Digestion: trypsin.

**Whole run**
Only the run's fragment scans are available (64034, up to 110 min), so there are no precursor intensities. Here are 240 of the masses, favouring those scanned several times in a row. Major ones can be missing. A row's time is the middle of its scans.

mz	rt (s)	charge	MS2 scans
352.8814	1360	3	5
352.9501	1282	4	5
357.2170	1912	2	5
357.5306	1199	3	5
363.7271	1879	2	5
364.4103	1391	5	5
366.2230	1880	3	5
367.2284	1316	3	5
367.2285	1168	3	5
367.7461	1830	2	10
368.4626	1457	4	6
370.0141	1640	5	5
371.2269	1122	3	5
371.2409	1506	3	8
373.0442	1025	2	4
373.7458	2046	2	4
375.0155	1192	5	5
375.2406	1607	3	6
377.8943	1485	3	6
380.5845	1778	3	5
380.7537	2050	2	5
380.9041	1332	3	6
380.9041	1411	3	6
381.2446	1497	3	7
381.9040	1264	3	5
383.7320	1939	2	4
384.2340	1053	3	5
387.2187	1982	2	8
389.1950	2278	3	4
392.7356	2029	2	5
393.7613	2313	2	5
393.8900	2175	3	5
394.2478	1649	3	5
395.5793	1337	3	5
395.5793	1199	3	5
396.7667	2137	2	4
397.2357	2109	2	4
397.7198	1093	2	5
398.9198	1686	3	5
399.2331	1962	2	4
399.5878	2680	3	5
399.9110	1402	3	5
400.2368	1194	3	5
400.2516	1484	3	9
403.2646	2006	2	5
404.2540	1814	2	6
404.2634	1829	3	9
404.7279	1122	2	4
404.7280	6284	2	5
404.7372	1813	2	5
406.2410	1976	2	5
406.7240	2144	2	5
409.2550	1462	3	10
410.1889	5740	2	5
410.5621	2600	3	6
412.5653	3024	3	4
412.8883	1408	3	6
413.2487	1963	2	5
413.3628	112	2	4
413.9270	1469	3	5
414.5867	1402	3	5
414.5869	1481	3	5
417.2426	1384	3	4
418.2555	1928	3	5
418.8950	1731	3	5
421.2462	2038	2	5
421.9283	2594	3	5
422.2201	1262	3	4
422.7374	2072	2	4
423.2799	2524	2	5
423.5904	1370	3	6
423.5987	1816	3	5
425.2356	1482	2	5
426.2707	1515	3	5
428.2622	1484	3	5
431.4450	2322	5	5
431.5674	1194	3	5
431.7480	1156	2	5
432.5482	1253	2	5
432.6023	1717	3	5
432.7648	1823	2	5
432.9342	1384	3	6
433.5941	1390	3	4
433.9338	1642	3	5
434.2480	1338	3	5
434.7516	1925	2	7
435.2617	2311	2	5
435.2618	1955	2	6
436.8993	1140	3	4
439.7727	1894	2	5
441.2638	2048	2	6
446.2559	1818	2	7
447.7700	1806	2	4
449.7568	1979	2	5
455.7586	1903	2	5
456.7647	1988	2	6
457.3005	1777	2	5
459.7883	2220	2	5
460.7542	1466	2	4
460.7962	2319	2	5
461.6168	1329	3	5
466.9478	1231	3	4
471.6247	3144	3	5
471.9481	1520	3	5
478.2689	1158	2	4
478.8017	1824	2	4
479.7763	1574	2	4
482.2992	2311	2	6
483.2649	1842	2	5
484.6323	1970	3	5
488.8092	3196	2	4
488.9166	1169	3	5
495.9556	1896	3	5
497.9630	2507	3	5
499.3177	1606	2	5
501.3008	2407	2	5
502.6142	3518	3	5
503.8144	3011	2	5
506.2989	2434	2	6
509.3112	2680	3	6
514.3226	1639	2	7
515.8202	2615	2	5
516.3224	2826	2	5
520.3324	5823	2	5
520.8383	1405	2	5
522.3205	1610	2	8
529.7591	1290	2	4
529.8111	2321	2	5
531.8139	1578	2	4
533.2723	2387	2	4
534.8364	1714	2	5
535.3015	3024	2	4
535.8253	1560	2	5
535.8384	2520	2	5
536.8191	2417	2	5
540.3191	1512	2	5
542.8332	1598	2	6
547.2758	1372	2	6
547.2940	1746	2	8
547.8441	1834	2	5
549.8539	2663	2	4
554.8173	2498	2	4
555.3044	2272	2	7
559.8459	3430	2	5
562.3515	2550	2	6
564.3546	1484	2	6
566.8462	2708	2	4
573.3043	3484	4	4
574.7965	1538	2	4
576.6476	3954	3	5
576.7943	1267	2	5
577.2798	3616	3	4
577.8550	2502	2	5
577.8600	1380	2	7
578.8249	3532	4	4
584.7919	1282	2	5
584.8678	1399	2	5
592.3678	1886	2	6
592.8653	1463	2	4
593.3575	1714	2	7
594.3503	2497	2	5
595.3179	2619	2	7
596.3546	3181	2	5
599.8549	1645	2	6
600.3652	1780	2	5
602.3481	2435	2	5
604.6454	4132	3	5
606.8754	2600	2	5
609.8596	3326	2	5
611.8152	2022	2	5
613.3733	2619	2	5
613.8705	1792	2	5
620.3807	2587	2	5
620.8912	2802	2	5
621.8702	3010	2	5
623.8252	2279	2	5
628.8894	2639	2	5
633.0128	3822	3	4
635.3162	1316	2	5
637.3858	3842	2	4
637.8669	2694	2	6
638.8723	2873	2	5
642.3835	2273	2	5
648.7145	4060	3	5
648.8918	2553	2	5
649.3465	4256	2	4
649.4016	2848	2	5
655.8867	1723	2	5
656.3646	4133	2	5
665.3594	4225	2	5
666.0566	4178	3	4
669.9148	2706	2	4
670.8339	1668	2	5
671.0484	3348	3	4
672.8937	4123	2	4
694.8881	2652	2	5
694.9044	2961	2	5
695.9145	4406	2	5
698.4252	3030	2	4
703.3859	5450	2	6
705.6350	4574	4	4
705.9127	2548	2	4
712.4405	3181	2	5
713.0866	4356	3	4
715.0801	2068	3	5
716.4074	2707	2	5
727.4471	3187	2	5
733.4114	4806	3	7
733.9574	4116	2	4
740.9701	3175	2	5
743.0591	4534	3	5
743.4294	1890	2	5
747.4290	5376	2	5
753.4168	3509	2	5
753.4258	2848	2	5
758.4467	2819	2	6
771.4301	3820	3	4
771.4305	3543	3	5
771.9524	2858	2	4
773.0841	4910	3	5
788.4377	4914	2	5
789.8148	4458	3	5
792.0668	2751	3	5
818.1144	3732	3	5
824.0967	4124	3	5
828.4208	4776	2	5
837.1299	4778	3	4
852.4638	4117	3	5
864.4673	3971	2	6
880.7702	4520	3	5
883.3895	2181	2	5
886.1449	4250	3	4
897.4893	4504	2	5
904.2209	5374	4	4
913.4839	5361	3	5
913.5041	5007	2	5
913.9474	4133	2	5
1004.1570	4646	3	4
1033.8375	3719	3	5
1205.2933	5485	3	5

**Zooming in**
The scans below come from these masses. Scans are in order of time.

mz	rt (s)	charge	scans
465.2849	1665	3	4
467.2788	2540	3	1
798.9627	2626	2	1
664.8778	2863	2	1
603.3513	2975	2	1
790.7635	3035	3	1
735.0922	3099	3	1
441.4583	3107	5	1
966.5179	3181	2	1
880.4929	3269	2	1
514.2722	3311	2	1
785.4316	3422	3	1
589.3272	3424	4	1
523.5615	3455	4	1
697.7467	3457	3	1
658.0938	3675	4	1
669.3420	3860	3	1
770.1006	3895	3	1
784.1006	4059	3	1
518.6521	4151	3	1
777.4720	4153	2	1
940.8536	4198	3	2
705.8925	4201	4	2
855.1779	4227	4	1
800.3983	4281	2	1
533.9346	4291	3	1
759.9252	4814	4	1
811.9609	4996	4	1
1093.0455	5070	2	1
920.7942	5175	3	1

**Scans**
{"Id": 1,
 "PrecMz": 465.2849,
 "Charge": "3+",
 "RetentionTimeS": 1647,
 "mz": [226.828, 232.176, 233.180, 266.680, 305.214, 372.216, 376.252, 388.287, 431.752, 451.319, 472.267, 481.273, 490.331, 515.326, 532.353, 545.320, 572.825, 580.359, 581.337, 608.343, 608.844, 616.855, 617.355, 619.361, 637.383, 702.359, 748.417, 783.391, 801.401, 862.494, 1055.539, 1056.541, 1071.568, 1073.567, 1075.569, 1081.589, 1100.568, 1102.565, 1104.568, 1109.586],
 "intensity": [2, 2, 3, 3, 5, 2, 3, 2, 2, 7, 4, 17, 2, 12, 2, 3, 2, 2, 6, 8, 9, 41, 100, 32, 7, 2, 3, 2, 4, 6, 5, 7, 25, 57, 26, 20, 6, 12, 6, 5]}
Peptide matches:
- (tmtpro)-ARPQGEK(tmtpro) | 90%
Peak annotations: 451.319 -> y1 | 580.359 -> y2 | 637.383 -> y3 | 862.494 -> y5 | 431.752 -> y5(2+) | 376.252 -> b1 | 532.353 -> b2 | 266.680 -> b2(2+) | 472.267 -> b6(2+) | 748.417 -> y4-NH3 | 515.326 -> b2-NH3 | 305.214 -> whole tag

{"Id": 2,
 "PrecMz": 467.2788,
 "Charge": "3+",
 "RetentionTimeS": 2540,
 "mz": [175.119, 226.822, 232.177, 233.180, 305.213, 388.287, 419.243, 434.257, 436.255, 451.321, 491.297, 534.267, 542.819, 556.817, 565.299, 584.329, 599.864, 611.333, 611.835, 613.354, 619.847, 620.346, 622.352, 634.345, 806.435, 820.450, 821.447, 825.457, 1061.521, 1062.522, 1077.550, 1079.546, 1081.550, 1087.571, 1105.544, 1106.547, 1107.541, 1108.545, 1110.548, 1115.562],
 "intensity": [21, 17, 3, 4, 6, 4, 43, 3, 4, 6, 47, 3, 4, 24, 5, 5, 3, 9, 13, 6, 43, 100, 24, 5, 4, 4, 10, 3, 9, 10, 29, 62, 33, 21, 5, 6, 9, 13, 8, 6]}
Peptide matches: no confident match

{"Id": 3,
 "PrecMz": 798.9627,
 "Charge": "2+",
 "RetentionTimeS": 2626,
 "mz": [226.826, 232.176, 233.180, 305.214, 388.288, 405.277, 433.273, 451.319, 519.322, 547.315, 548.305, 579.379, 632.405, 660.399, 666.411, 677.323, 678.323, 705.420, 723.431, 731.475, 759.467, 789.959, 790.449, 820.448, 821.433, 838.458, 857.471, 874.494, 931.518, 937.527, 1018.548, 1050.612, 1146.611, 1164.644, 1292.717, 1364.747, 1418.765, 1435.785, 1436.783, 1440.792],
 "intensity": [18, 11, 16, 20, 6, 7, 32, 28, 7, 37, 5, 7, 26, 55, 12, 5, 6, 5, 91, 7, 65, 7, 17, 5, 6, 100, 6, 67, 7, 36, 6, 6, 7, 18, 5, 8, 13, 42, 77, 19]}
Peptide matches:
- (tmtpro)-QNIVN(deam)GSQK(tmtpro) | 99%
Peak annotations: 451.319 -> y1 | 579.379 -> y2 | 666.411 -> y3 | 723.431 -> y4 | 838.458 -> y5 | 937.527 -> y6 | 1050.612 -> y7 | 1164.644 -> y8 | 433.273 -> b1 | 547.315 -> b2 | 660.399 -> b3 | 759.467 -> b4 | 874.494 -> b5 | 931.518 -> b6 | 1018.548 -> b7 | 1146.611 -> b8 | 705.420 -> y4-H2O | 820.448 -> y5-H2O | 821.433 -> y5-NH3 | 857.471 -> b5-NH3 | 405.277 -> a1 | 519.322 -> a2 | 632.405 -> a3 | 731.475 -> a4 | 789.959 -> precursor-H2O(2+) | 790.449 -> precursor-NH3(2+) | 305.214 -> whole tag

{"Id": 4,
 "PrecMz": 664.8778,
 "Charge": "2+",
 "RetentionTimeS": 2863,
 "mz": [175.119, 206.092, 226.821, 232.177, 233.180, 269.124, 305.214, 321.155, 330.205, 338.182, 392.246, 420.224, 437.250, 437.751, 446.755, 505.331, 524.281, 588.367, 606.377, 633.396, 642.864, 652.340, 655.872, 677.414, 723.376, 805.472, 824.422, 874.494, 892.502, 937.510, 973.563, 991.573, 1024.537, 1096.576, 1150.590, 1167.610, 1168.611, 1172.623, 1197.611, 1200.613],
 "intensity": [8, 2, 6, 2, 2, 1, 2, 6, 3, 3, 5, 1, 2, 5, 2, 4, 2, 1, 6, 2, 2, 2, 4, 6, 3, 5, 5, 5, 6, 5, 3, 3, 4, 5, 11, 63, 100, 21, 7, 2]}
Peptide matches:
- (tmtpro)-SITAQSVYR | 99%
Peak annotations: 175.119 -> y1 | 338.182 -> y2 | 437.250 -> y3 | 524.281 -> y4 | 652.340 -> y5 | 723.376 -> y6 | 824.422 -> y7 | 937.510 -> y8 | 392.246 -> b1 | 505.331 -> b2 | 606.377 -> b3 | 677.414 -> b4 | 805.472 -> b5 | 892.502 -> b6 | 991.573 -> b7 | 321.155 -> y2-NH3 | 420.224 -> y3-NH3 | 588.367 -> b3-H2O | 874.494 -> b6-H2O | 973.563 -> b7-H2O | 655.872 -> precursor-H2O(2+) | 305.214 -> whole tag

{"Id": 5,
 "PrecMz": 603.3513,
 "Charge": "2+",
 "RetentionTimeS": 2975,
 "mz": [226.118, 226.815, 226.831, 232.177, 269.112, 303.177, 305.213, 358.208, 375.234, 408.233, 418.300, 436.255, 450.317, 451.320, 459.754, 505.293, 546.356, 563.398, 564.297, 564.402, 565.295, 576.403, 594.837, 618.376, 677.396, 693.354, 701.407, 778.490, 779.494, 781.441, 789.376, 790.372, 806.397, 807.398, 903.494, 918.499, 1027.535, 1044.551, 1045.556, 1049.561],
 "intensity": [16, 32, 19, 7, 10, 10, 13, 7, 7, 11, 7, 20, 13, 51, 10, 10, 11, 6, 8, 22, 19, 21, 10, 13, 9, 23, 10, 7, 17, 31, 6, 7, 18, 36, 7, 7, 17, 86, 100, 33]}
Peptide matches:
- (tmtpro)-AELYHLR | 90%
Peak annotations: 701.407 -> y5 | 505.293 -> b2 | 618.376 -> b3 | 781.441 -> b4 | 918.499 -> b5 | 459.754 -> b5(2+) | 408.233 -> y3-NH3 | 594.837 -> precursor-NH3(2+) | 305.213 -> whole tag

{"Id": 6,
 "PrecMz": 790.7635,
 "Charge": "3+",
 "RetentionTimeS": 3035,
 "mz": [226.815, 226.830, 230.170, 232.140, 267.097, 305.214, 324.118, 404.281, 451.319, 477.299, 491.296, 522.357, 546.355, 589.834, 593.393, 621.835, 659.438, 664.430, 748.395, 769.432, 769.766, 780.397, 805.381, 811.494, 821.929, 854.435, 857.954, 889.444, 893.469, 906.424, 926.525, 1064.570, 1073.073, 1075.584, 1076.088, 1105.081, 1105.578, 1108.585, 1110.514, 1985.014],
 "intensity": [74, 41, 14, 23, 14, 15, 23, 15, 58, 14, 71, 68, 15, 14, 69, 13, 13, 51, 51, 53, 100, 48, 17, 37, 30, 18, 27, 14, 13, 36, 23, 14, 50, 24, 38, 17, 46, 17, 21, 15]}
Peptide matches:
- (tmtpro)-K(tmtpro)EDM(ox)NTTDFAAAK(tmtpro) | 99%
Peak annotations: 451.319 -> y1 | 522.357 -> y2 | 593.393 -> y3 | 664.430 -> y4 | 811.494 -> y5 | 926.525 -> y6 | 491.296 -> b3(2+) | 621.835 -> b5(2+) | 780.397 -> b8(2+) | 889.444 -> b10(2+) | 769.432 -> precursor-CH4SO(3+) | 305.214 -> whole tag | 769.766 -> precursor-CH4SO(3+) iso1

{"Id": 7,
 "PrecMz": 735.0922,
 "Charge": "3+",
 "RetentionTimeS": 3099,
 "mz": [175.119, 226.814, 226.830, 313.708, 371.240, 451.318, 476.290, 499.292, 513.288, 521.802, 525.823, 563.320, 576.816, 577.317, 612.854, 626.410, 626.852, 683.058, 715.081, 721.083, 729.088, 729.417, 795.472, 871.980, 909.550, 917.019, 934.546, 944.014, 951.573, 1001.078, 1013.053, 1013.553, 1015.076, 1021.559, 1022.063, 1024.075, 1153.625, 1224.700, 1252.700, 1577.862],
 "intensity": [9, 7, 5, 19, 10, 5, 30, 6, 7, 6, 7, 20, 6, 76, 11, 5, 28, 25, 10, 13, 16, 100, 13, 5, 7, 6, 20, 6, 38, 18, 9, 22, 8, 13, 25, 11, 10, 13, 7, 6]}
Peptide matches:
- (tmtpro)-RVGGSTYQVPVEVRPVR | 90%
Peak annotations: 175.119 -> y1 | 371.240 -> y3 | 626.410 -> y5 | 313.708 -> y5(2+) | 951.573 -> y8 | 476.290 -> y8(2+) | 525.823 -> y9(2+) | 871.980 -> y16(2+) | 513.288 -> b7(2+) | 1153.625 -> b8 | 577.317 -> b8(2+) | 1252.700 -> b9 | 626.852 -> b9(2+) | 1577.862 -> b12 | 917.019 -> b14(2+) | 1015.076 -> b16(2+) | 934.546 -> y8-NH3 | 1224.700 -> a9 | 729.088 -> precursor-H2O(3+) | 729.417 -> precursor-NH3(3+)

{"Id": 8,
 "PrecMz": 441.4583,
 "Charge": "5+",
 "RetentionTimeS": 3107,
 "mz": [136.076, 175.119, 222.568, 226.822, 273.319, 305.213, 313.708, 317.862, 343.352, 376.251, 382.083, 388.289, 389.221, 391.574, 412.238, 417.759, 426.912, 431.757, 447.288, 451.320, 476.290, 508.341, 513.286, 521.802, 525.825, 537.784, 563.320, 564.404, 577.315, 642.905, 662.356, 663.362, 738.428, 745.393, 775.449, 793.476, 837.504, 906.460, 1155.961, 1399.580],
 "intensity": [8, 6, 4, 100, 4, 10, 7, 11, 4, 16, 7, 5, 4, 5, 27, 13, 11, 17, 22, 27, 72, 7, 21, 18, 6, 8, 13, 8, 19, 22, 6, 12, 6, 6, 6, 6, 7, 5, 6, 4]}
Same neutral mass as scan 7, in a different charge state and at about the same time. Recurring here: scan 7's b7(2+), b8(2+), y1, y5(2+), y8(2+) and y9(2+).
Peptide matches:
- (tmtpro)-RVGGSTYQVPVEVRPVR | 90%
Peak annotations: 175.119 -> y1 | 313.708 -> y5(2+) | 476.290 -> y8(2+) | 317.862 -> y8(3+) | 525.825 -> y9(2+) | 431.757 -> b6(2+) | 513.286 -> b7(2+) | 577.315 -> b8(2+) | 738.428 -> y6-NH3 | 136.076 -> Y immonium | 305.213 -> whole tag

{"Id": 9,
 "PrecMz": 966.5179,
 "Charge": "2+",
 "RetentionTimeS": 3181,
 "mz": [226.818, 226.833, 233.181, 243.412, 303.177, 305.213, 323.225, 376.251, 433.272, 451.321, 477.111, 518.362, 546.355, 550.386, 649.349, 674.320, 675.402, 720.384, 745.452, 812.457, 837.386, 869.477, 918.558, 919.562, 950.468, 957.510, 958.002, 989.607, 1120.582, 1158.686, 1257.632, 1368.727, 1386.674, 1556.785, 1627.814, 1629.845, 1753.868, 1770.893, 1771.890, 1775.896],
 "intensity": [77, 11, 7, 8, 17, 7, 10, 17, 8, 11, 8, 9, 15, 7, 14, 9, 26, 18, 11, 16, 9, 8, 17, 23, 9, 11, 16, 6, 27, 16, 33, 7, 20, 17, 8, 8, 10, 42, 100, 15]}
Peptide matches:
- (tmtpro)-AGIEHGLLYNQEQR | 99%
Peak annotations: 303.177 -> y2 | 674.320 -> y5 | 837.386 -> y6 | 950.468 -> y7 | 1120.582 -> y9 | 1257.632 -> y10 | 1386.674 -> y11 | 1556.785 -> y13 | 376.251 -> b1 | 433.272 -> b2 | 546.355 -> b3 | 675.402 -> b4 | 812.457 -> b5 | 869.477 -> b6 | 1629.845 -> b12 | 518.362 -> a3 | 957.510 -> precursor-H2O(2+) | 958.002 -> precursor-NH3(2+) | 305.213 -> whole tag

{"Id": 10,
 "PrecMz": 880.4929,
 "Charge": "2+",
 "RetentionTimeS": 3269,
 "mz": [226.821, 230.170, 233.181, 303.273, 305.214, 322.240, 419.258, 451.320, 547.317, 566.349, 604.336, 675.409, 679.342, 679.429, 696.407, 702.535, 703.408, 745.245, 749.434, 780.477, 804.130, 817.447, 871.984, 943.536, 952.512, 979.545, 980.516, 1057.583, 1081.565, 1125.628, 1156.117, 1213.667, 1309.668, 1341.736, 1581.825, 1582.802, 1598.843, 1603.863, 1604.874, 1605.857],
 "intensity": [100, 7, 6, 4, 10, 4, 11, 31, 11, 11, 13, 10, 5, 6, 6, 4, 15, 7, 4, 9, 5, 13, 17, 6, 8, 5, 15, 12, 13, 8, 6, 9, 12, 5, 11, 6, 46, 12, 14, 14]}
Peptide matches:
- (tmtpro)-NQGVNYTLDK(tmtpro) | 99%
Peak annotations: 451.320 -> y1 | 566.349 -> y2 | 679.429 -> y3 | 780.477 -> y4 | 943.536 -> y5 | 1057.583 -> y6 | 1213.667 -> y8 | 1341.736 -> y9 | 419.258 -> b1 | 547.317 -> b2 | 604.336 -> b3 | 703.408 -> b4 | 817.447 -> b5 | 980.516 -> b6 | 1081.565 -> b7 | 1309.668 -> b9 | 675.409 -> a4 | 952.512 -> a6 | 871.984 -> precursor-NH3(2+) | 305.214 -> whole tag

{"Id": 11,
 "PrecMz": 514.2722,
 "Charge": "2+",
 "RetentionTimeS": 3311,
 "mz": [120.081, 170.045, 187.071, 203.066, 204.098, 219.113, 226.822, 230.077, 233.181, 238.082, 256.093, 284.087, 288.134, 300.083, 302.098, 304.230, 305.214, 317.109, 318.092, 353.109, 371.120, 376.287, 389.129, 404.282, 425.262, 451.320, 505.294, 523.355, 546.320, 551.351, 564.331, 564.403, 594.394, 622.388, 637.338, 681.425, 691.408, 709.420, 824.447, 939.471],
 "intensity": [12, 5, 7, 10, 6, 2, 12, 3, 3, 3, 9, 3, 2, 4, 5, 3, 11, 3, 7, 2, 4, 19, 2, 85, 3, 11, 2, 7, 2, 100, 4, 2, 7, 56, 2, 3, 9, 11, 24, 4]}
Peptide matches:
- (tmtpro)-VFASDNA | 60%
- something unlisted | 40%
Peak annotations: 204.098 -> y2 | 404.282 -> b1 | 551.351 -> b2 | 622.388 -> b3 | 709.420 -> b4 | 824.447 -> b5 | 187.071 -> y2-NH3 | 302.098 -> y3-NH3 | 389.129 -> y4-NH3 | 691.408 -> b4-H2O | 376.287 -> a1 | 523.355 -> a2 | 594.394 -> a3 | 681.425 -> a4 | 203.066 -> internal SD | 219.113 -> internal FA | 230.077 -> internal DN | 317.109 -> internal SDN | 120.081 -> F immonium | 305.214 -> whole tag

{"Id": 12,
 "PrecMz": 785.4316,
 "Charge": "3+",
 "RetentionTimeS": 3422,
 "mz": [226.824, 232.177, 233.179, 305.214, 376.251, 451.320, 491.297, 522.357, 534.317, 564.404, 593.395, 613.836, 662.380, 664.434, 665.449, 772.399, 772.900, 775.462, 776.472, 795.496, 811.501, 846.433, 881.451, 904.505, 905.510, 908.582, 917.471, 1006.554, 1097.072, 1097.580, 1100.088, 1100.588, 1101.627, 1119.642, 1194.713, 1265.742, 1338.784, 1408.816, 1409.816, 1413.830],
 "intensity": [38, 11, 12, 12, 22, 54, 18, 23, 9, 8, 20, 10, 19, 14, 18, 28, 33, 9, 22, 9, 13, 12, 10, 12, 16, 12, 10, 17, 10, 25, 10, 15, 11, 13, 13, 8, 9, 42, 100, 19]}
Against scan 6, the neutral mass is about 16.00 Da lighter. Recurring here: scan 6's b3(2+), y1, y2, y3, y4 and y5. Moved by the same mass, divided by the ion's charge: that scan's b5(2+) to 613.836, b8(2+) to 772.399, b10(2+) to 881.451.
Peptide matches:
- (tmtpro)-K(tmtpro)EDMNTTDFAAAK(tmtpro) | 99%
Peak annotations: 451.320 -> y1 | 522.357 -> y2 | 593.395 -> y3 | 664.434 -> y4 | 811.501 -> y5 | 491.297 -> b3(2+) | 613.836 -> b5(2+) | 772.399 -> b8(2+) | 881.451 -> b10(2+) | 305.214 -> whole tag | 772.900 -> b8(2+) iso1
Probable co-eluting peptide: (tmtpro)-ASAQLETIK(tmtpro), charge 2, m/z 784.98; its peaks: 534.317 -> b3 | 564.404 -> y2 | 662.380 -> b4 | 665.449 -> y3 | 775.462 -> b5 | 904.505 -> b6

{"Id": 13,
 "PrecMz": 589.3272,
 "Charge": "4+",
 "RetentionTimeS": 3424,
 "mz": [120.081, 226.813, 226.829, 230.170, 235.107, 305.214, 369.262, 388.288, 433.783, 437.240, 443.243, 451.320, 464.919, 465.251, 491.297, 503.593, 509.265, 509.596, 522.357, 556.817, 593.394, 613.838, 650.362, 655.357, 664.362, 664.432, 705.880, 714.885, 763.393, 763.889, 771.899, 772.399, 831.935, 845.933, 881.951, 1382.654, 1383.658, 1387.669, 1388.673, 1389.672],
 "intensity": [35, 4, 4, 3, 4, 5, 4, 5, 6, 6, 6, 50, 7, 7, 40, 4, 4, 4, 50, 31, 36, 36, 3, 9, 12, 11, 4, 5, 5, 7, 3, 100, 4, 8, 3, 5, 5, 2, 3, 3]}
Same neutral mass as scan 12, at another charge and at about the same time. Recurring here: scan 12's b3(2+), b5(2+), b8(2+), y1, y2, y3 and y4.
Peptide matches:
- (tmtpro)-K(tmtpro)EDMNTTDFAAAK(tmtpro) | 99%
Peak annotations: 451.320 -> y1 | 522.357 -> y2 | 593.394 -> y3 | 664.432 -> y4 | 369.262 -> b1(2+) | 433.783 -> b2(2+) | 491.297 -> b3(2+) | 556.817 -> b4(2+) | 613.838 -> b5(2+) | 664.362 -> b6(2+) | 714.885 -> b7(2+) | 772.399 -> b8(2+) | 845.933 -> b9(2+) | 655.357 -> b6-H2O(2+) | 705.880 -> b7-H2O(2+) | 763.393 -> b8-H2O(2+) | 763.889 -> b8-NH3(2+) | 120.081 -> F immonium | 305.214 -> whole tag

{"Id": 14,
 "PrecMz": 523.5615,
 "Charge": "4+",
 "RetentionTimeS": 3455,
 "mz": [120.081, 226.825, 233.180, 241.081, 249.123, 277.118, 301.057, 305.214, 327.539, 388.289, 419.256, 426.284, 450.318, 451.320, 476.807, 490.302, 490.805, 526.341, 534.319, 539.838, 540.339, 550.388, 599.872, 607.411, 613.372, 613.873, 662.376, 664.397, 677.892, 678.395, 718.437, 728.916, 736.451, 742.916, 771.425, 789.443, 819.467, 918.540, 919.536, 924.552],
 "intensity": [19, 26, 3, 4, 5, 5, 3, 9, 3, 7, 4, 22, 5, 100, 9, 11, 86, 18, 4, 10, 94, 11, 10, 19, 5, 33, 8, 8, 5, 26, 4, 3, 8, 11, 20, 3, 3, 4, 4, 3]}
Peptide matches:
- (tmtpro)-NK(tmtpro)EVFEEGVK(tmtpro) | 99%
Peak annotations: 451.320 -> y1 | 550.388 -> y2 | 607.411 -> y3 | 736.451 -> y4 | 419.256 -> b1 | 426.284 -> b2(2+) | 490.805 -> b3(2+) | 540.339 -> b4(2+) | 613.873 -> b5(2+) | 678.395 -> b6(2+) | 742.916 -> b7(2+) | 771.425 -> b8(2+) | 718.437 -> y4-H2O | 249.123 -> internal FE-CO | 277.118 -> internal FE | 120.081 -> F immonium | 305.214 -> whole tag

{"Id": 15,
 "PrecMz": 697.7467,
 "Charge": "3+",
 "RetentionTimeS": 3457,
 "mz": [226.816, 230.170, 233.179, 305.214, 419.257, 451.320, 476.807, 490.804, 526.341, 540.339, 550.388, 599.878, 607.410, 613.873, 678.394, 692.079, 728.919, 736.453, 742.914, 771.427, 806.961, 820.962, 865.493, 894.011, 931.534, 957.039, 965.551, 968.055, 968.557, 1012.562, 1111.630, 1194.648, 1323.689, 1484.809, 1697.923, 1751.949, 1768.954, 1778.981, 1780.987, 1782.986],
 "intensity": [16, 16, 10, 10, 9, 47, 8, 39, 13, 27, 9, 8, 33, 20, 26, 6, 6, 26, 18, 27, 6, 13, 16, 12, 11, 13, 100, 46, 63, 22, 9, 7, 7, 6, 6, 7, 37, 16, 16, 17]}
The same neutral mass as scan 14, in a different charge state and at about the same time. Shared peaks include scan 14's b5(2+), b6(2+), b7(2+), b8(2+), y1, y2, y3 and y4.
Peptide matches:
- (tmtpro)-NK(tmtpro)EVFEEGVK(tmtpro) | 99%
Peak annotations: 451.320 -> y1 | 550.388 -> y2 | 607.410 -> y3 | 736.453 -> y4 | 865.493 -> y5 | 1012.562 -> y6 | 1111.630 -> y7 | 419.257 -> b1 | 490.804 -> b3(2+) | 540.339 -> b4(2+) | 613.873 -> b5(2+) | 678.394 -> b6(2+) | 742.914 -> b7(2+) | 771.427 -> b8(2+) | 820.962 -> b9(2+) | 305.214 -> whole tag

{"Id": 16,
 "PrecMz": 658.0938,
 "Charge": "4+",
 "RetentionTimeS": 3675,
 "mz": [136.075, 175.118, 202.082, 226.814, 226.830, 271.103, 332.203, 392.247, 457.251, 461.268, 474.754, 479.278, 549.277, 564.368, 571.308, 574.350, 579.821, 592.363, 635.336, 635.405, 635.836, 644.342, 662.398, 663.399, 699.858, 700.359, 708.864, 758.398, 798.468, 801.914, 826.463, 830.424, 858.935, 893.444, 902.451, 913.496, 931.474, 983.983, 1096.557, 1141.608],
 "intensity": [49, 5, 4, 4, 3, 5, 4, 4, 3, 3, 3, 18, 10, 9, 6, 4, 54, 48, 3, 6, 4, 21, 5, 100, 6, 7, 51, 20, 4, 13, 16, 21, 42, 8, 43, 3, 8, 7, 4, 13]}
Peptide matches:
- (tmtpro)-SSLAYSGGSVEEPLSGVRPNYR | 99%
Peak annotations: 175.118 -> y1 | 549.277 -> y4 | 474.754 -> y8(2+) | 579.821 -> y10(2+) | 644.342 -> y11(2+) | 708.864 -> y12(2+) | 758.398 -> y13(2+) | 801.914 -> y14(2+) | 830.424 -> y15(2+) | 858.935 -> y16(2+) | 902.451 -> y17(2+) | 983.983 -> y18(2+) | 392.247 -> b1 | 479.278 -> b2 | 592.363 -> b3 | 663.399 -> b4 | 826.463 -> b5 | 913.496 -> b6 | 931.474 -> y8-NH3 | 1141.608 -> y10-NH3 | 571.308 -> y10-NH3(2+) | 635.336 -> y11-H2O(2+) | 699.858 -> y12-H2O(2+) | 893.444 -> y17-H2O(2+) | 461.268 -> b2-H2O | 574.350 -> b3-H2O | 1096.557 -> b9-H2O | 564.368 -> a3 | 635.405 -> a4 | 798.468 -> a5 | 202.082 -> internal SGG | 136.075 -> Y immonium | 635.836 -> y11-H2O(2+) iso1 | 700.359 -> y12-H2O(2+) iso1

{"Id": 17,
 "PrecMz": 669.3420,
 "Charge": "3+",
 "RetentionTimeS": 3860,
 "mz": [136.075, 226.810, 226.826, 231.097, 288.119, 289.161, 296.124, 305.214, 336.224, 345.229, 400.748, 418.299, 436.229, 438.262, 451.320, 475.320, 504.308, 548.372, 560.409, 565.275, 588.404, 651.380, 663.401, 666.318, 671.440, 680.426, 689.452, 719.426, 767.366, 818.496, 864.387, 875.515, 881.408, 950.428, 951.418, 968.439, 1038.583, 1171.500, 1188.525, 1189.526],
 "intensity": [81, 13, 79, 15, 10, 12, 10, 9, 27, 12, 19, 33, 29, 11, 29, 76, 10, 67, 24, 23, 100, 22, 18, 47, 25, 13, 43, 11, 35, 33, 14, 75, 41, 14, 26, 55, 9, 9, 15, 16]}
Peptide matches:
- (tmtpro)-LGITEGYSNTTEFNR | 99%
Peak annotations: 289.161 -> y2 | 436.229 -> y3 | 565.275 -> y4 | 666.318 -> y5 | 767.366 -> y6 | 881.408 -> y7 | 968.439 -> y8 | 1188.525 -> y10 | 418.299 -> b1 | 475.320 -> b2 | 588.404 -> b3 | 689.452 -> b4 | 818.496 -> b5 | 875.515 -> b6 | 1038.583 -> b7 | 864.387 -> y7-NH3 | 950.428 -> y8-H2O | 951.418 -> y8-NH3 | 1171.500 -> y10-NH3 | 671.440 -> b4-H2O | 560.409 -> a3 | 231.097 -> internal TE | 288.119 -> internal TEG | 136.075 -> Y immonium | 305.214 -> whole tag | 1189.526 -> y10 iso1

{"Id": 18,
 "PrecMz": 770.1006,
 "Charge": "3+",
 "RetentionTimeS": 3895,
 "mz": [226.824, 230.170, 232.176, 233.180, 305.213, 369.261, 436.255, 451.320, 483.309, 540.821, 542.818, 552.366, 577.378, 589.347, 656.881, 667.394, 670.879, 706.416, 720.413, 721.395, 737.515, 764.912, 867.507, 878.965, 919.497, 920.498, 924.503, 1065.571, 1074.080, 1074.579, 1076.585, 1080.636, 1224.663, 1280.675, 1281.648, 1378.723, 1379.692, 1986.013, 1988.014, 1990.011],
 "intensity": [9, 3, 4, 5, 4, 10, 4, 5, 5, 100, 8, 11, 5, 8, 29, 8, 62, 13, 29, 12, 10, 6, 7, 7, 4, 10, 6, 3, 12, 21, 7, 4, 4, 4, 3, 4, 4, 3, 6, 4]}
Peptide matches:
- (tmtpro)-MTK(tmtpro)DLEDSIDTK(tmtpro) | 99%
Peak annotations: 451.320 -> y1 | 552.366 -> y2 | 667.394 -> y3 | 867.507 -> y5 | 1224.663 -> y8 | 436.255 -> b1 | 542.818 -> b4(2+) | 721.395 -> b7(2+) | 764.912 -> b8(2+) | 878.965 -> b10(2+) | 305.213 -> whole tag

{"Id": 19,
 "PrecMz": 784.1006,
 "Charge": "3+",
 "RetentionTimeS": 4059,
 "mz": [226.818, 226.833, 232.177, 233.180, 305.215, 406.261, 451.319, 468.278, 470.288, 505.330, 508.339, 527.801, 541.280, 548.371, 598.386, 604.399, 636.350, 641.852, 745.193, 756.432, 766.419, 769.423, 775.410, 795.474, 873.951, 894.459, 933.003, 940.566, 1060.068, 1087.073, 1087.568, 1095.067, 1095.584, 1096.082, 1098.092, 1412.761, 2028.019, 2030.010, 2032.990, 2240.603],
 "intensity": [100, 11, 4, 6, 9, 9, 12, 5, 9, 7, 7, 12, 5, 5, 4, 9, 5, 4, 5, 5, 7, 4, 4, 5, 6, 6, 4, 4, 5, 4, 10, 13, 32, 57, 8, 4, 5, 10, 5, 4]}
Peptide matches:
- (tmtpro)-TVVYTAEIDDRFGAGK(tmtpro) | 99%
Peak annotations: 451.319 -> y1 | 508.339 -> y2 | 470.288 -> y6(2+) | 527.801 -> y7(2+) | 641.852 -> y9(2+) | 873.951 -> y13(2+) | 406.261 -> b1 | 505.330 -> b2 | 604.399 -> b3 | 775.410 -> b11-H2O(2+) | 305.215 -> whole tag

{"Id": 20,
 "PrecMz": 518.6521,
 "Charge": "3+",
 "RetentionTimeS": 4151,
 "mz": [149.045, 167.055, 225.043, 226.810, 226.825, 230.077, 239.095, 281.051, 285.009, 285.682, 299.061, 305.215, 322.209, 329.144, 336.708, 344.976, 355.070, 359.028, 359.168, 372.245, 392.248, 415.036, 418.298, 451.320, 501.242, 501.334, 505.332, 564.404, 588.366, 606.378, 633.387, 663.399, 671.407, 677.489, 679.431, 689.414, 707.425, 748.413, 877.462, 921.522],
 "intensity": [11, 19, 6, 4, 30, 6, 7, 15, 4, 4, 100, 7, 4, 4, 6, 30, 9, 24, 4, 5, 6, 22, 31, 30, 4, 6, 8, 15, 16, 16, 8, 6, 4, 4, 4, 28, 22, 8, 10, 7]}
Peptide matches:
- (tmtpro)-SLQDELLK(tmtpro) | 99%
Peak annotations: 451.320 -> y1 | 564.404 -> y2 | 677.489 -> y3 | 392.248 -> b1 | 505.332 -> b2 | 633.387 -> b3 | 748.413 -> b4 | 877.462 -> b5 | 305.215 -> whole tag

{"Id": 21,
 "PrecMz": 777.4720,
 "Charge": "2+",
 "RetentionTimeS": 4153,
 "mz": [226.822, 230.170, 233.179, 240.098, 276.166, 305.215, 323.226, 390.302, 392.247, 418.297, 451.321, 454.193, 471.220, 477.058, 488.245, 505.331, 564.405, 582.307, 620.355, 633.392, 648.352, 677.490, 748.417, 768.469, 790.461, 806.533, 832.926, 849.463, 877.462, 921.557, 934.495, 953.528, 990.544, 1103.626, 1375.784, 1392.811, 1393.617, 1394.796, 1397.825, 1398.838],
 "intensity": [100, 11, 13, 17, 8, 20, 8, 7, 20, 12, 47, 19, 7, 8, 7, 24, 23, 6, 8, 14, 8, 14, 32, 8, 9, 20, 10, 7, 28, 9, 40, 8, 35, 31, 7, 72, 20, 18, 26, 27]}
The same neutral mass as scan 20, in a different charge state and at about the same time. Recurring here: scan 20's b1, b2, b3, b4, b5, y1, y2 and y3.
Peptide matches:
- (tmtpro)-SLQDELLK(tmtpro) | 99%
Peak annotations: 451.321 -> y1 | 564.405 -> y2 | 677.490 -> y3 | 806.533 -> y4 | 921.557 -> y5 | 392.247 -> b1 | 505.331 -> b2 | 633.392 -> b3 | 748.417 -> b4 | 877.462 -> b5 | 990.544 -> b6 | 1103.626 -> b7 | 849.463 -> a5 | 768.469 -> precursor-H2O(2+) | 305.215 -> whole tag
Probable co-eluting peptide: (tmtpro)-LSDGIYLPTDR, charge 2, m/z 777.43; its peaks: 488.245 -> y4 | 620.355 -> b3 | 790.461 -> b5 | 934.495 -> y8 | 953.528 -> b6

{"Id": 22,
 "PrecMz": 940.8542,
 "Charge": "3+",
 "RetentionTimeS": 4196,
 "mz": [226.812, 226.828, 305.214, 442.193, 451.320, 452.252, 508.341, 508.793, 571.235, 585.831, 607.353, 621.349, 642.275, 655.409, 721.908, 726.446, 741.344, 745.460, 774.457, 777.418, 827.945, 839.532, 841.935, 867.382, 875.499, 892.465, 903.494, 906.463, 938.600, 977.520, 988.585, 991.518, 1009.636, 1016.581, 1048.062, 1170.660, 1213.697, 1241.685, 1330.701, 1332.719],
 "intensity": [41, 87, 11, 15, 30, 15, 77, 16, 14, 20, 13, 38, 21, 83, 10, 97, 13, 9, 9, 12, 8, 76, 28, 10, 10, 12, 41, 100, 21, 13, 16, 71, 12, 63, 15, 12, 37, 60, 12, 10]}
Peptide matches:
- (tmtpro)-RQANELPGAPSQEEAVIAFGK(tmtpro) | 99%
Peak annotations: 451.320 -> y1 | 508.341 -> y2 | 655.409 -> y3 | 726.446 -> y4 | 839.532 -> y5 | 938.600 -> y6 | 1009.636 -> y7 | 774.457 -> b4 | 903.494 -> b5 | 452.252 -> b5(2+) | 1016.581 -> b6 | 508.793 -> b6(2+) | 1170.660 -> b8 | 585.831 -> b8(2+) | 1241.685 -> b9 | 621.349 -> b9(2+) | 777.418 -> b12(2+) | 841.935 -> b13(2+) | 906.463 -> b14(2+) | 991.518 -> b16(2+) | 1048.062 -> b17(2+) | 875.499 -> a5 | 988.585 -> a6 | 1213.697 -> a9 | 442.193 -> internal PSQE | 571.235 -> internal PSQEE | 642.275 -> internal PSQEEA | 305.214 -> whole tag

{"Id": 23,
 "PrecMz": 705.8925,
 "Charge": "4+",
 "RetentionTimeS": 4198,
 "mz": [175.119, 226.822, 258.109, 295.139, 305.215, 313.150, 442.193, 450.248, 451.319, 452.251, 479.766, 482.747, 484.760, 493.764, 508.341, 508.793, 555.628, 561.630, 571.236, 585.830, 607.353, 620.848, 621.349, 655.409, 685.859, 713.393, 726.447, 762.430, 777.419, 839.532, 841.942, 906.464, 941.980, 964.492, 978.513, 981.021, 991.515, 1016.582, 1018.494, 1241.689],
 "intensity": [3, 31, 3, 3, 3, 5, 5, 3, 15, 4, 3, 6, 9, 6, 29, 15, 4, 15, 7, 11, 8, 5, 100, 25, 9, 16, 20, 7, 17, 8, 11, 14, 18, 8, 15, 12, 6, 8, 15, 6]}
The same neutral mass as scan 22, at another charge and at about the same time. The peaks in common include scan 22's b13(2+), b14(2+), b16(2+), y1, y2, y3, y4 and y5.
Peptide matches:
- (tmtpro)-RQANELPGAPSQEEAVIAFGK(tmtpro) | 99%
Peak annotations: 451.319 -> y1 | 508.341 -> y2 | 655.409 -> y3 | 726.447 -> y4 | 839.532 -> y5 | 452.251 -> b5(2+) | 1016.582 -> b6 | 508.793 -> b6(2+) | 585.830 -> b8(2+) | 1241.689 -> b9 | 621.349 -> b9(2+) | 713.393 -> b11(2+) | 777.419 -> b12(2+) | 841.942 -> b13(2+) | 906.464 -> b14(2+) | 941.980 -> b15(2+) | 991.515 -> b16(2+) | 258.109 -> internal QE | 295.139 -> internal PSQ-H2O | 313.150 -> internal PSQ | 442.193 -> internal PSQE | 571.236 -> internal PSQEE | 305.215 -> whole tag

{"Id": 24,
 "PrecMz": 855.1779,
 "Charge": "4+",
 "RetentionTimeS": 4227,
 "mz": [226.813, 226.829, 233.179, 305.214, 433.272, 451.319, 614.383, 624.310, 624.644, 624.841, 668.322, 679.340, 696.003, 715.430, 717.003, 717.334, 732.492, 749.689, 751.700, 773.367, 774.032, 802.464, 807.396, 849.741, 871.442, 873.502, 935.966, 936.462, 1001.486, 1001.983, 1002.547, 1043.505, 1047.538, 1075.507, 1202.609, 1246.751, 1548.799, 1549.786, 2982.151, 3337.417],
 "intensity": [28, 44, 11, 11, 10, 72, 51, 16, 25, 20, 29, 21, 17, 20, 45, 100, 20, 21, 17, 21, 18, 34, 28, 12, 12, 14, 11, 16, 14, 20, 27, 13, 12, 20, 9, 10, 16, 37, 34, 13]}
Peptide matches:
- (tmtpro)-QMDQWVELNRHEMM(ox)PAVEASTYK(tmtpro) | 95%
- (tmtpro)-QMDQWVELNRHEM(ox)MPAVEASTYK(tmtpro) | 5%
The fragments leave the site open.
Peak annotations, assuming the first: 451.319 -> y1 | 614.383 -> y2 | 715.430 -> y3 | 802.464 -> y4 | 873.502 -> y5 | 1002.547 -> y6 | 433.272 -> b1 | 679.340 -> b3 | 807.396 -> b4 | 871.442 -> b11(2+) | 935.966 -> b12(2+) | 624.310 -> b12(3+) | 1001.486 -> b13(2+) | 717.003 -> b14(3+) | 1075.507 -> b6-NH3 | 305.214 -> whole tag | 624.644 -> b12(3+) iso1 | 717.334 -> b14(3+) iso1 | 936.462 -> b12(2+) iso1 | 1001.983 -> b13(2+) iso1

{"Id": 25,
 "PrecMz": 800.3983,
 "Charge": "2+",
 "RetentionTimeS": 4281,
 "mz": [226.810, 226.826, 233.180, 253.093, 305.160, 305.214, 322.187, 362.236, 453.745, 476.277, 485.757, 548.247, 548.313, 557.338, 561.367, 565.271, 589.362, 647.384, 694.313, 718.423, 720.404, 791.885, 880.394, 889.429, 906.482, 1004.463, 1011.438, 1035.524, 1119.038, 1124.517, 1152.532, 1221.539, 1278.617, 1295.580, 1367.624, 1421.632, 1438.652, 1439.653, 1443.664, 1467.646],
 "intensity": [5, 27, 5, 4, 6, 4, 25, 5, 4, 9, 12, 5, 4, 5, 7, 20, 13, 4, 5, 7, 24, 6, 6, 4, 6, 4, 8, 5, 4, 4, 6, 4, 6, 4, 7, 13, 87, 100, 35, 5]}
Peptide matches:
- (tmtpro)-GNIMWENEFR | 99%
Peak annotations: 322.187 -> y2 | 565.271 -> y4 | 694.313 -> y5 | 880.394 -> y6 | 1011.438 -> y7 | 1124.517 -> y8 | 362.236 -> b1 | 476.277 -> b2 | 589.362 -> b3 | 720.404 -> b4 | 906.482 -> b5 | 1035.524 -> b6 | 1278.617 -> b8 | 305.160 -> y2-NH3 | 548.247 -> y4-NH3 | 1221.539 -> y9-NH3 | 561.367 -> a3 | 791.885 -> precursor-NH3(2+) | 305.214 -> whole tag

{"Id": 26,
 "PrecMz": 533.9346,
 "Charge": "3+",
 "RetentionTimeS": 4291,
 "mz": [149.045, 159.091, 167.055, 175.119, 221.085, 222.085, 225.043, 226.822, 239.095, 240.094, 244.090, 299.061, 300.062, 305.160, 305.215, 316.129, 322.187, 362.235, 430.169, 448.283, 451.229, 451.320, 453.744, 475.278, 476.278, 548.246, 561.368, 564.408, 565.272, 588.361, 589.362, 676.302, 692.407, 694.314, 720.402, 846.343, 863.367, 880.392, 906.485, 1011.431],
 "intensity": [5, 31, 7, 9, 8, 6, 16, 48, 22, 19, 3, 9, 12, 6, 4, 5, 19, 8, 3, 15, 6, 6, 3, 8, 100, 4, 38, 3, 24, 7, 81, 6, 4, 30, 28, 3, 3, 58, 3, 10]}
The same neutral mass as scan 25, at another charge and at about the same time. Recurring here: that scan's b3, b4, b5, y2, y4, y5, y6 and y7.
Peptide matches:
- (tmtpro)-GNIMWENEFR | 99%
Peak annotations: 175.119 -> y1 | 322.187 -> y2 | 451.229 -> y3 | 565.272 -> y4 | 694.314 -> y5 | 880.392 -> y6 | 1011.431 -> y7 | 362.235 -> b1 | 476.278 -> b2 | 589.362 -> b3 | 720.402 -> b4 | 906.485 -> b5 | 305.160 -> y2-NH3 | 548.246 -> y4-NH3 | 676.302 -> y5-H2O | 863.367 -> y6-NH3 | 448.283 -> a2 | 561.368 -> a3 | 692.407 -> a4 | 316.129 -> internal WE | 430.169 -> internal WEN | 159.091 -> W immonium | 305.215 -> whole tag

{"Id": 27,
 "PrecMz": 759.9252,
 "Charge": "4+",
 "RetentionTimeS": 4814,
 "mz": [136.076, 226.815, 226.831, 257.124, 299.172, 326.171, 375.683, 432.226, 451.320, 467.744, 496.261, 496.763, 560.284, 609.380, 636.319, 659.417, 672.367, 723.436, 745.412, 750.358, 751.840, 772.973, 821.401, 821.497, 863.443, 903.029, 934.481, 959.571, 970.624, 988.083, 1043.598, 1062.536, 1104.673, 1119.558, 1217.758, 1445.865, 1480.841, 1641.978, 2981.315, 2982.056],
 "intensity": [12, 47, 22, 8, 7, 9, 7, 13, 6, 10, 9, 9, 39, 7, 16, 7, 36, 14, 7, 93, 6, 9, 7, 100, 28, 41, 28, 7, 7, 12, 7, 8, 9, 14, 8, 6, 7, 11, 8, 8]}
Peptide matches:
- (tmtpro)-DSENIAQGIYPVEVLK(tmtpro)PETVAR | 99%
Peak annotations: 672.367 -> y6 | 1104.673 -> y7 | 1217.758 -> y8 | 609.380 -> y8(2+) | 1445.865 -> y10 | 723.436 -> y10(2+) | 772.973 -> y11(2+) | 1641.978 -> y12 | 821.497 -> y12(2+) | 903.029 -> y13(2+) | 959.571 -> y14(2+) | 988.083 -> y15(2+) | 636.319 -> b3 | 750.358 -> b4 | 863.443 -> b5 | 934.481 -> b6 | 1062.536 -> b7 | 1119.558 -> b8 | 1043.598 -> y16-NH3(2+) | 257.124 -> internal AQG | 299.172 -> internal NIA | 326.171 -> internal PVE | 970.624 -> internal PVEVLK(tmtpro) | 136.076 -> Y immonium

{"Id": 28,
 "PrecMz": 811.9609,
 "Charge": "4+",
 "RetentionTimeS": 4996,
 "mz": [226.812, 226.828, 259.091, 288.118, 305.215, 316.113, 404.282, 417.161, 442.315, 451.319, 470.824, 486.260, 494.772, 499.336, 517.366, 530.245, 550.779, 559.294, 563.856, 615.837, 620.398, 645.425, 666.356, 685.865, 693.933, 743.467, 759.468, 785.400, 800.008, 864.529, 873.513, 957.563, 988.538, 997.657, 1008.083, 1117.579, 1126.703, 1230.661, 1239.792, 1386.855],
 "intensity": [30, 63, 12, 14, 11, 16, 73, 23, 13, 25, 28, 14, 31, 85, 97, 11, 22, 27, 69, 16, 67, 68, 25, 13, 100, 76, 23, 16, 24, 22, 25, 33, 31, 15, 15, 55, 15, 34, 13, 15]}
Peptide matches:
- (tmtpro)-VIQNNDELTGEEIVFLEGGK(tmtpro)K(tmtpro) | 99%
Peak annotations: 451.319 -> y1 | 442.315 -> y2(2+) | 470.824 -> y3(2+) | 997.657 -> y4 | 499.336 -> y4(2+) | 1126.703 -> y5 | 563.856 -> y5(2+) | 1239.792 -> y6 | 620.398 -> y6(2+) | 1386.855 -> y7 | 693.933 -> y7(2+) | 743.467 -> y8(2+) | 800.008 -> y9(2+) | 864.529 -> y10(2+) | 957.563 -> y12(2+) | 1008.083 -> y13(2+) | 404.282 -> b1 | 517.366 -> b2 | 645.425 -> b3 | 759.468 -> b4 | 873.513 -> b5 | 988.538 -> b6 | 1117.579 -> b7 | 1230.661 -> b8 | 259.091 -> internal EE | 288.118 -> internal TGE | 316.113 -> internal GEE | 417.161 -> internal TGEE | 305.215 -> whole tag

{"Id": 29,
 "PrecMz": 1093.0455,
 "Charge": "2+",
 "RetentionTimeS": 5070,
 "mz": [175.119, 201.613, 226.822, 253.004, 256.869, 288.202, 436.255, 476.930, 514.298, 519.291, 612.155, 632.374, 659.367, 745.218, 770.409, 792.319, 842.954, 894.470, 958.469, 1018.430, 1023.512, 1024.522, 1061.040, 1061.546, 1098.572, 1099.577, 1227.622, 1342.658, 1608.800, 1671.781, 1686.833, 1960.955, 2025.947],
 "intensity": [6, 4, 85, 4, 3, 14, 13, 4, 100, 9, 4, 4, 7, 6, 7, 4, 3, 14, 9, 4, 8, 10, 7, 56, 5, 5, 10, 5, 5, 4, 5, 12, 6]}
Peptide matches:
- (tmtpro)-MM(ox)LFDEPTSALDPELR | 85%
- (tmtpro)-M(ox)MLFDEPTSALDPELR | 5%
The fragments leave the site open.
Peak annotations, assuming the first: 175.119 -> y1 | 288.202 -> y2 | 514.298 -> y4 | 1098.572 -> y10 | 1227.622 -> y11 | 1342.658 -> y12 | 436.255 -> b1 | 958.469 -> b5 | 1671.781 -> b12 | 519.291 -> b2-CH4SO | 632.374 -> b3-CH4SO | 894.470 -> b5-CH4SO | 1023.512 -> b6-CH4SO | 1061.040 -> precursor-CH4SO(2+) | 1024.522 -> b6-CH4SO iso1 | 1099.577 -> y10 iso1

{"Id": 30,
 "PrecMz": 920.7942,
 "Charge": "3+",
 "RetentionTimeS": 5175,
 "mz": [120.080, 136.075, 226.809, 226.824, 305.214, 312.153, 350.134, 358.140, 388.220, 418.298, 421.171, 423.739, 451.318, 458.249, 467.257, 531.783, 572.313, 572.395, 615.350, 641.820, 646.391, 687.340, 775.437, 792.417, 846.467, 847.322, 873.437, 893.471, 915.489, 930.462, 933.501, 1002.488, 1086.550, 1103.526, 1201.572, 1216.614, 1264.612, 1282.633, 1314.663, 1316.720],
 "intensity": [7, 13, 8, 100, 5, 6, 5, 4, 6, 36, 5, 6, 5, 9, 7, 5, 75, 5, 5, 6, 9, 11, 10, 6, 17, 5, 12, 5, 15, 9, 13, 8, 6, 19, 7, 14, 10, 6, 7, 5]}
Peptide matches:
- (tmtpro)-IPMEASFDSYVITESVDPAQTR | 99%
Peak annotations: 572.313 -> y5 | 687.340 -> y6 | 873.437 -> y8 | 1002.488 -> y9 | 1103.526 -> y10 | 1216.614 -> y11 | 418.298 -> b1 | 646.391 -> b3 | 775.437 -> b4 | 846.467 -> b5 | 933.501 -> b6 | 1282.633 -> b9 | 915.489 -> b6-H2O | 1264.612 -> b9-H2O | 312.153 -> internal VDP | 350.134 -> internal SFD | 358.140 -> internal PME | 421.171 -> internal ASFD | 120.080 -> F immonium | 136.075 -> Y immonium | 305.214 -> whole tag

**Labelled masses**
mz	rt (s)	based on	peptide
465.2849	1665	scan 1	(tmtpro)-ARPQGEK(tmtpro)
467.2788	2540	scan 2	unknown
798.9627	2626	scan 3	(tmtpro)-QNIVN(deam)GSQK(tmtpro)
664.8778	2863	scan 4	(tmtpro)-SITAQSVYR
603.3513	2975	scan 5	(tmtpro)-AELYHLR
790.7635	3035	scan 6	(tmtpro)-K(tmtpro)EDM(ox)NTTDFAAAK(tmtpro)
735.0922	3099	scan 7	(tmtpro)-RVGGSTYQVPVEVRPVR
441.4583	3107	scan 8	(tmtpro)-RVGGSTYQVPVEVRPVR
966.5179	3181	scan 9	(tmtpro)-AGIEHGLLYNQEQR
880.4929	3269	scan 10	(tmtpro)-NQGVNYTLDK(tmtpro)
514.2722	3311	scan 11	(tmtpro)-VFASDNA (uncertain)
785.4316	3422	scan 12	(tmtpro)-K(tmtpro)EDMNTTDFAAAK(tmtpro)
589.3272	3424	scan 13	(tmtpro)-K(tmtpro)EDMNTTDFAAAK(tmtpro)
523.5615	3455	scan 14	(tmtpro)-NK(tmtpro)EVFEEGVK(tmtpro)
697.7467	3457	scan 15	(tmtpro)-NK(tmtpro)EVFEEGVK(tmtpro)
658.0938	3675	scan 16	(tmtpro)-SSLAYSGGSVEEPLSGVRPNYR
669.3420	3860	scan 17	(tmtpro)-LGITEGYSNTTEFNR
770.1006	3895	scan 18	(tmtpro)-MTK(tmtpro)DLEDSIDTK(tmtpro)
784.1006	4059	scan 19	(tmtpro)-TVVYTAEIDDRFGAGK(tmtpro)
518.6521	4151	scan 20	(tmtpro)-SLQDELLK(tmtpro)
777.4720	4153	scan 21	(tmtpro)-SLQDELLK(tmtpro)
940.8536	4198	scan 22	(tmtpro)-RQANELPGAPSQEEAVIAFGK(tmtpro)
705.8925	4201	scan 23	(tmtpro)-RQANELPGAPSQEEAVIAFGK(tmtpro)
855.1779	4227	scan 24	(tmtpro)-QMDQWVELNRHEMM(ox)PAVEASTYK(tmtpro) (site uncertain)
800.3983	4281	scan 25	(tmtpro)-GNIMWENEFR
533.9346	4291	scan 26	(tmtpro)-GNIMWENEFR
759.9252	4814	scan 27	(tmtpro)-DSENIAQGIYPVEVLK(tmtpro)PETVAR
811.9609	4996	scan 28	(tmtpro)-VIQNNDELTGEEIVFLEGGK(tmtpro)K(tmtpro)
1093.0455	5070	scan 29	(tmtpro)-MM(ox)LFDEPTSALDPELR (site uncertain)
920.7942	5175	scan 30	(tmtpro)-IPMEASFDSYVITESVDPAQTR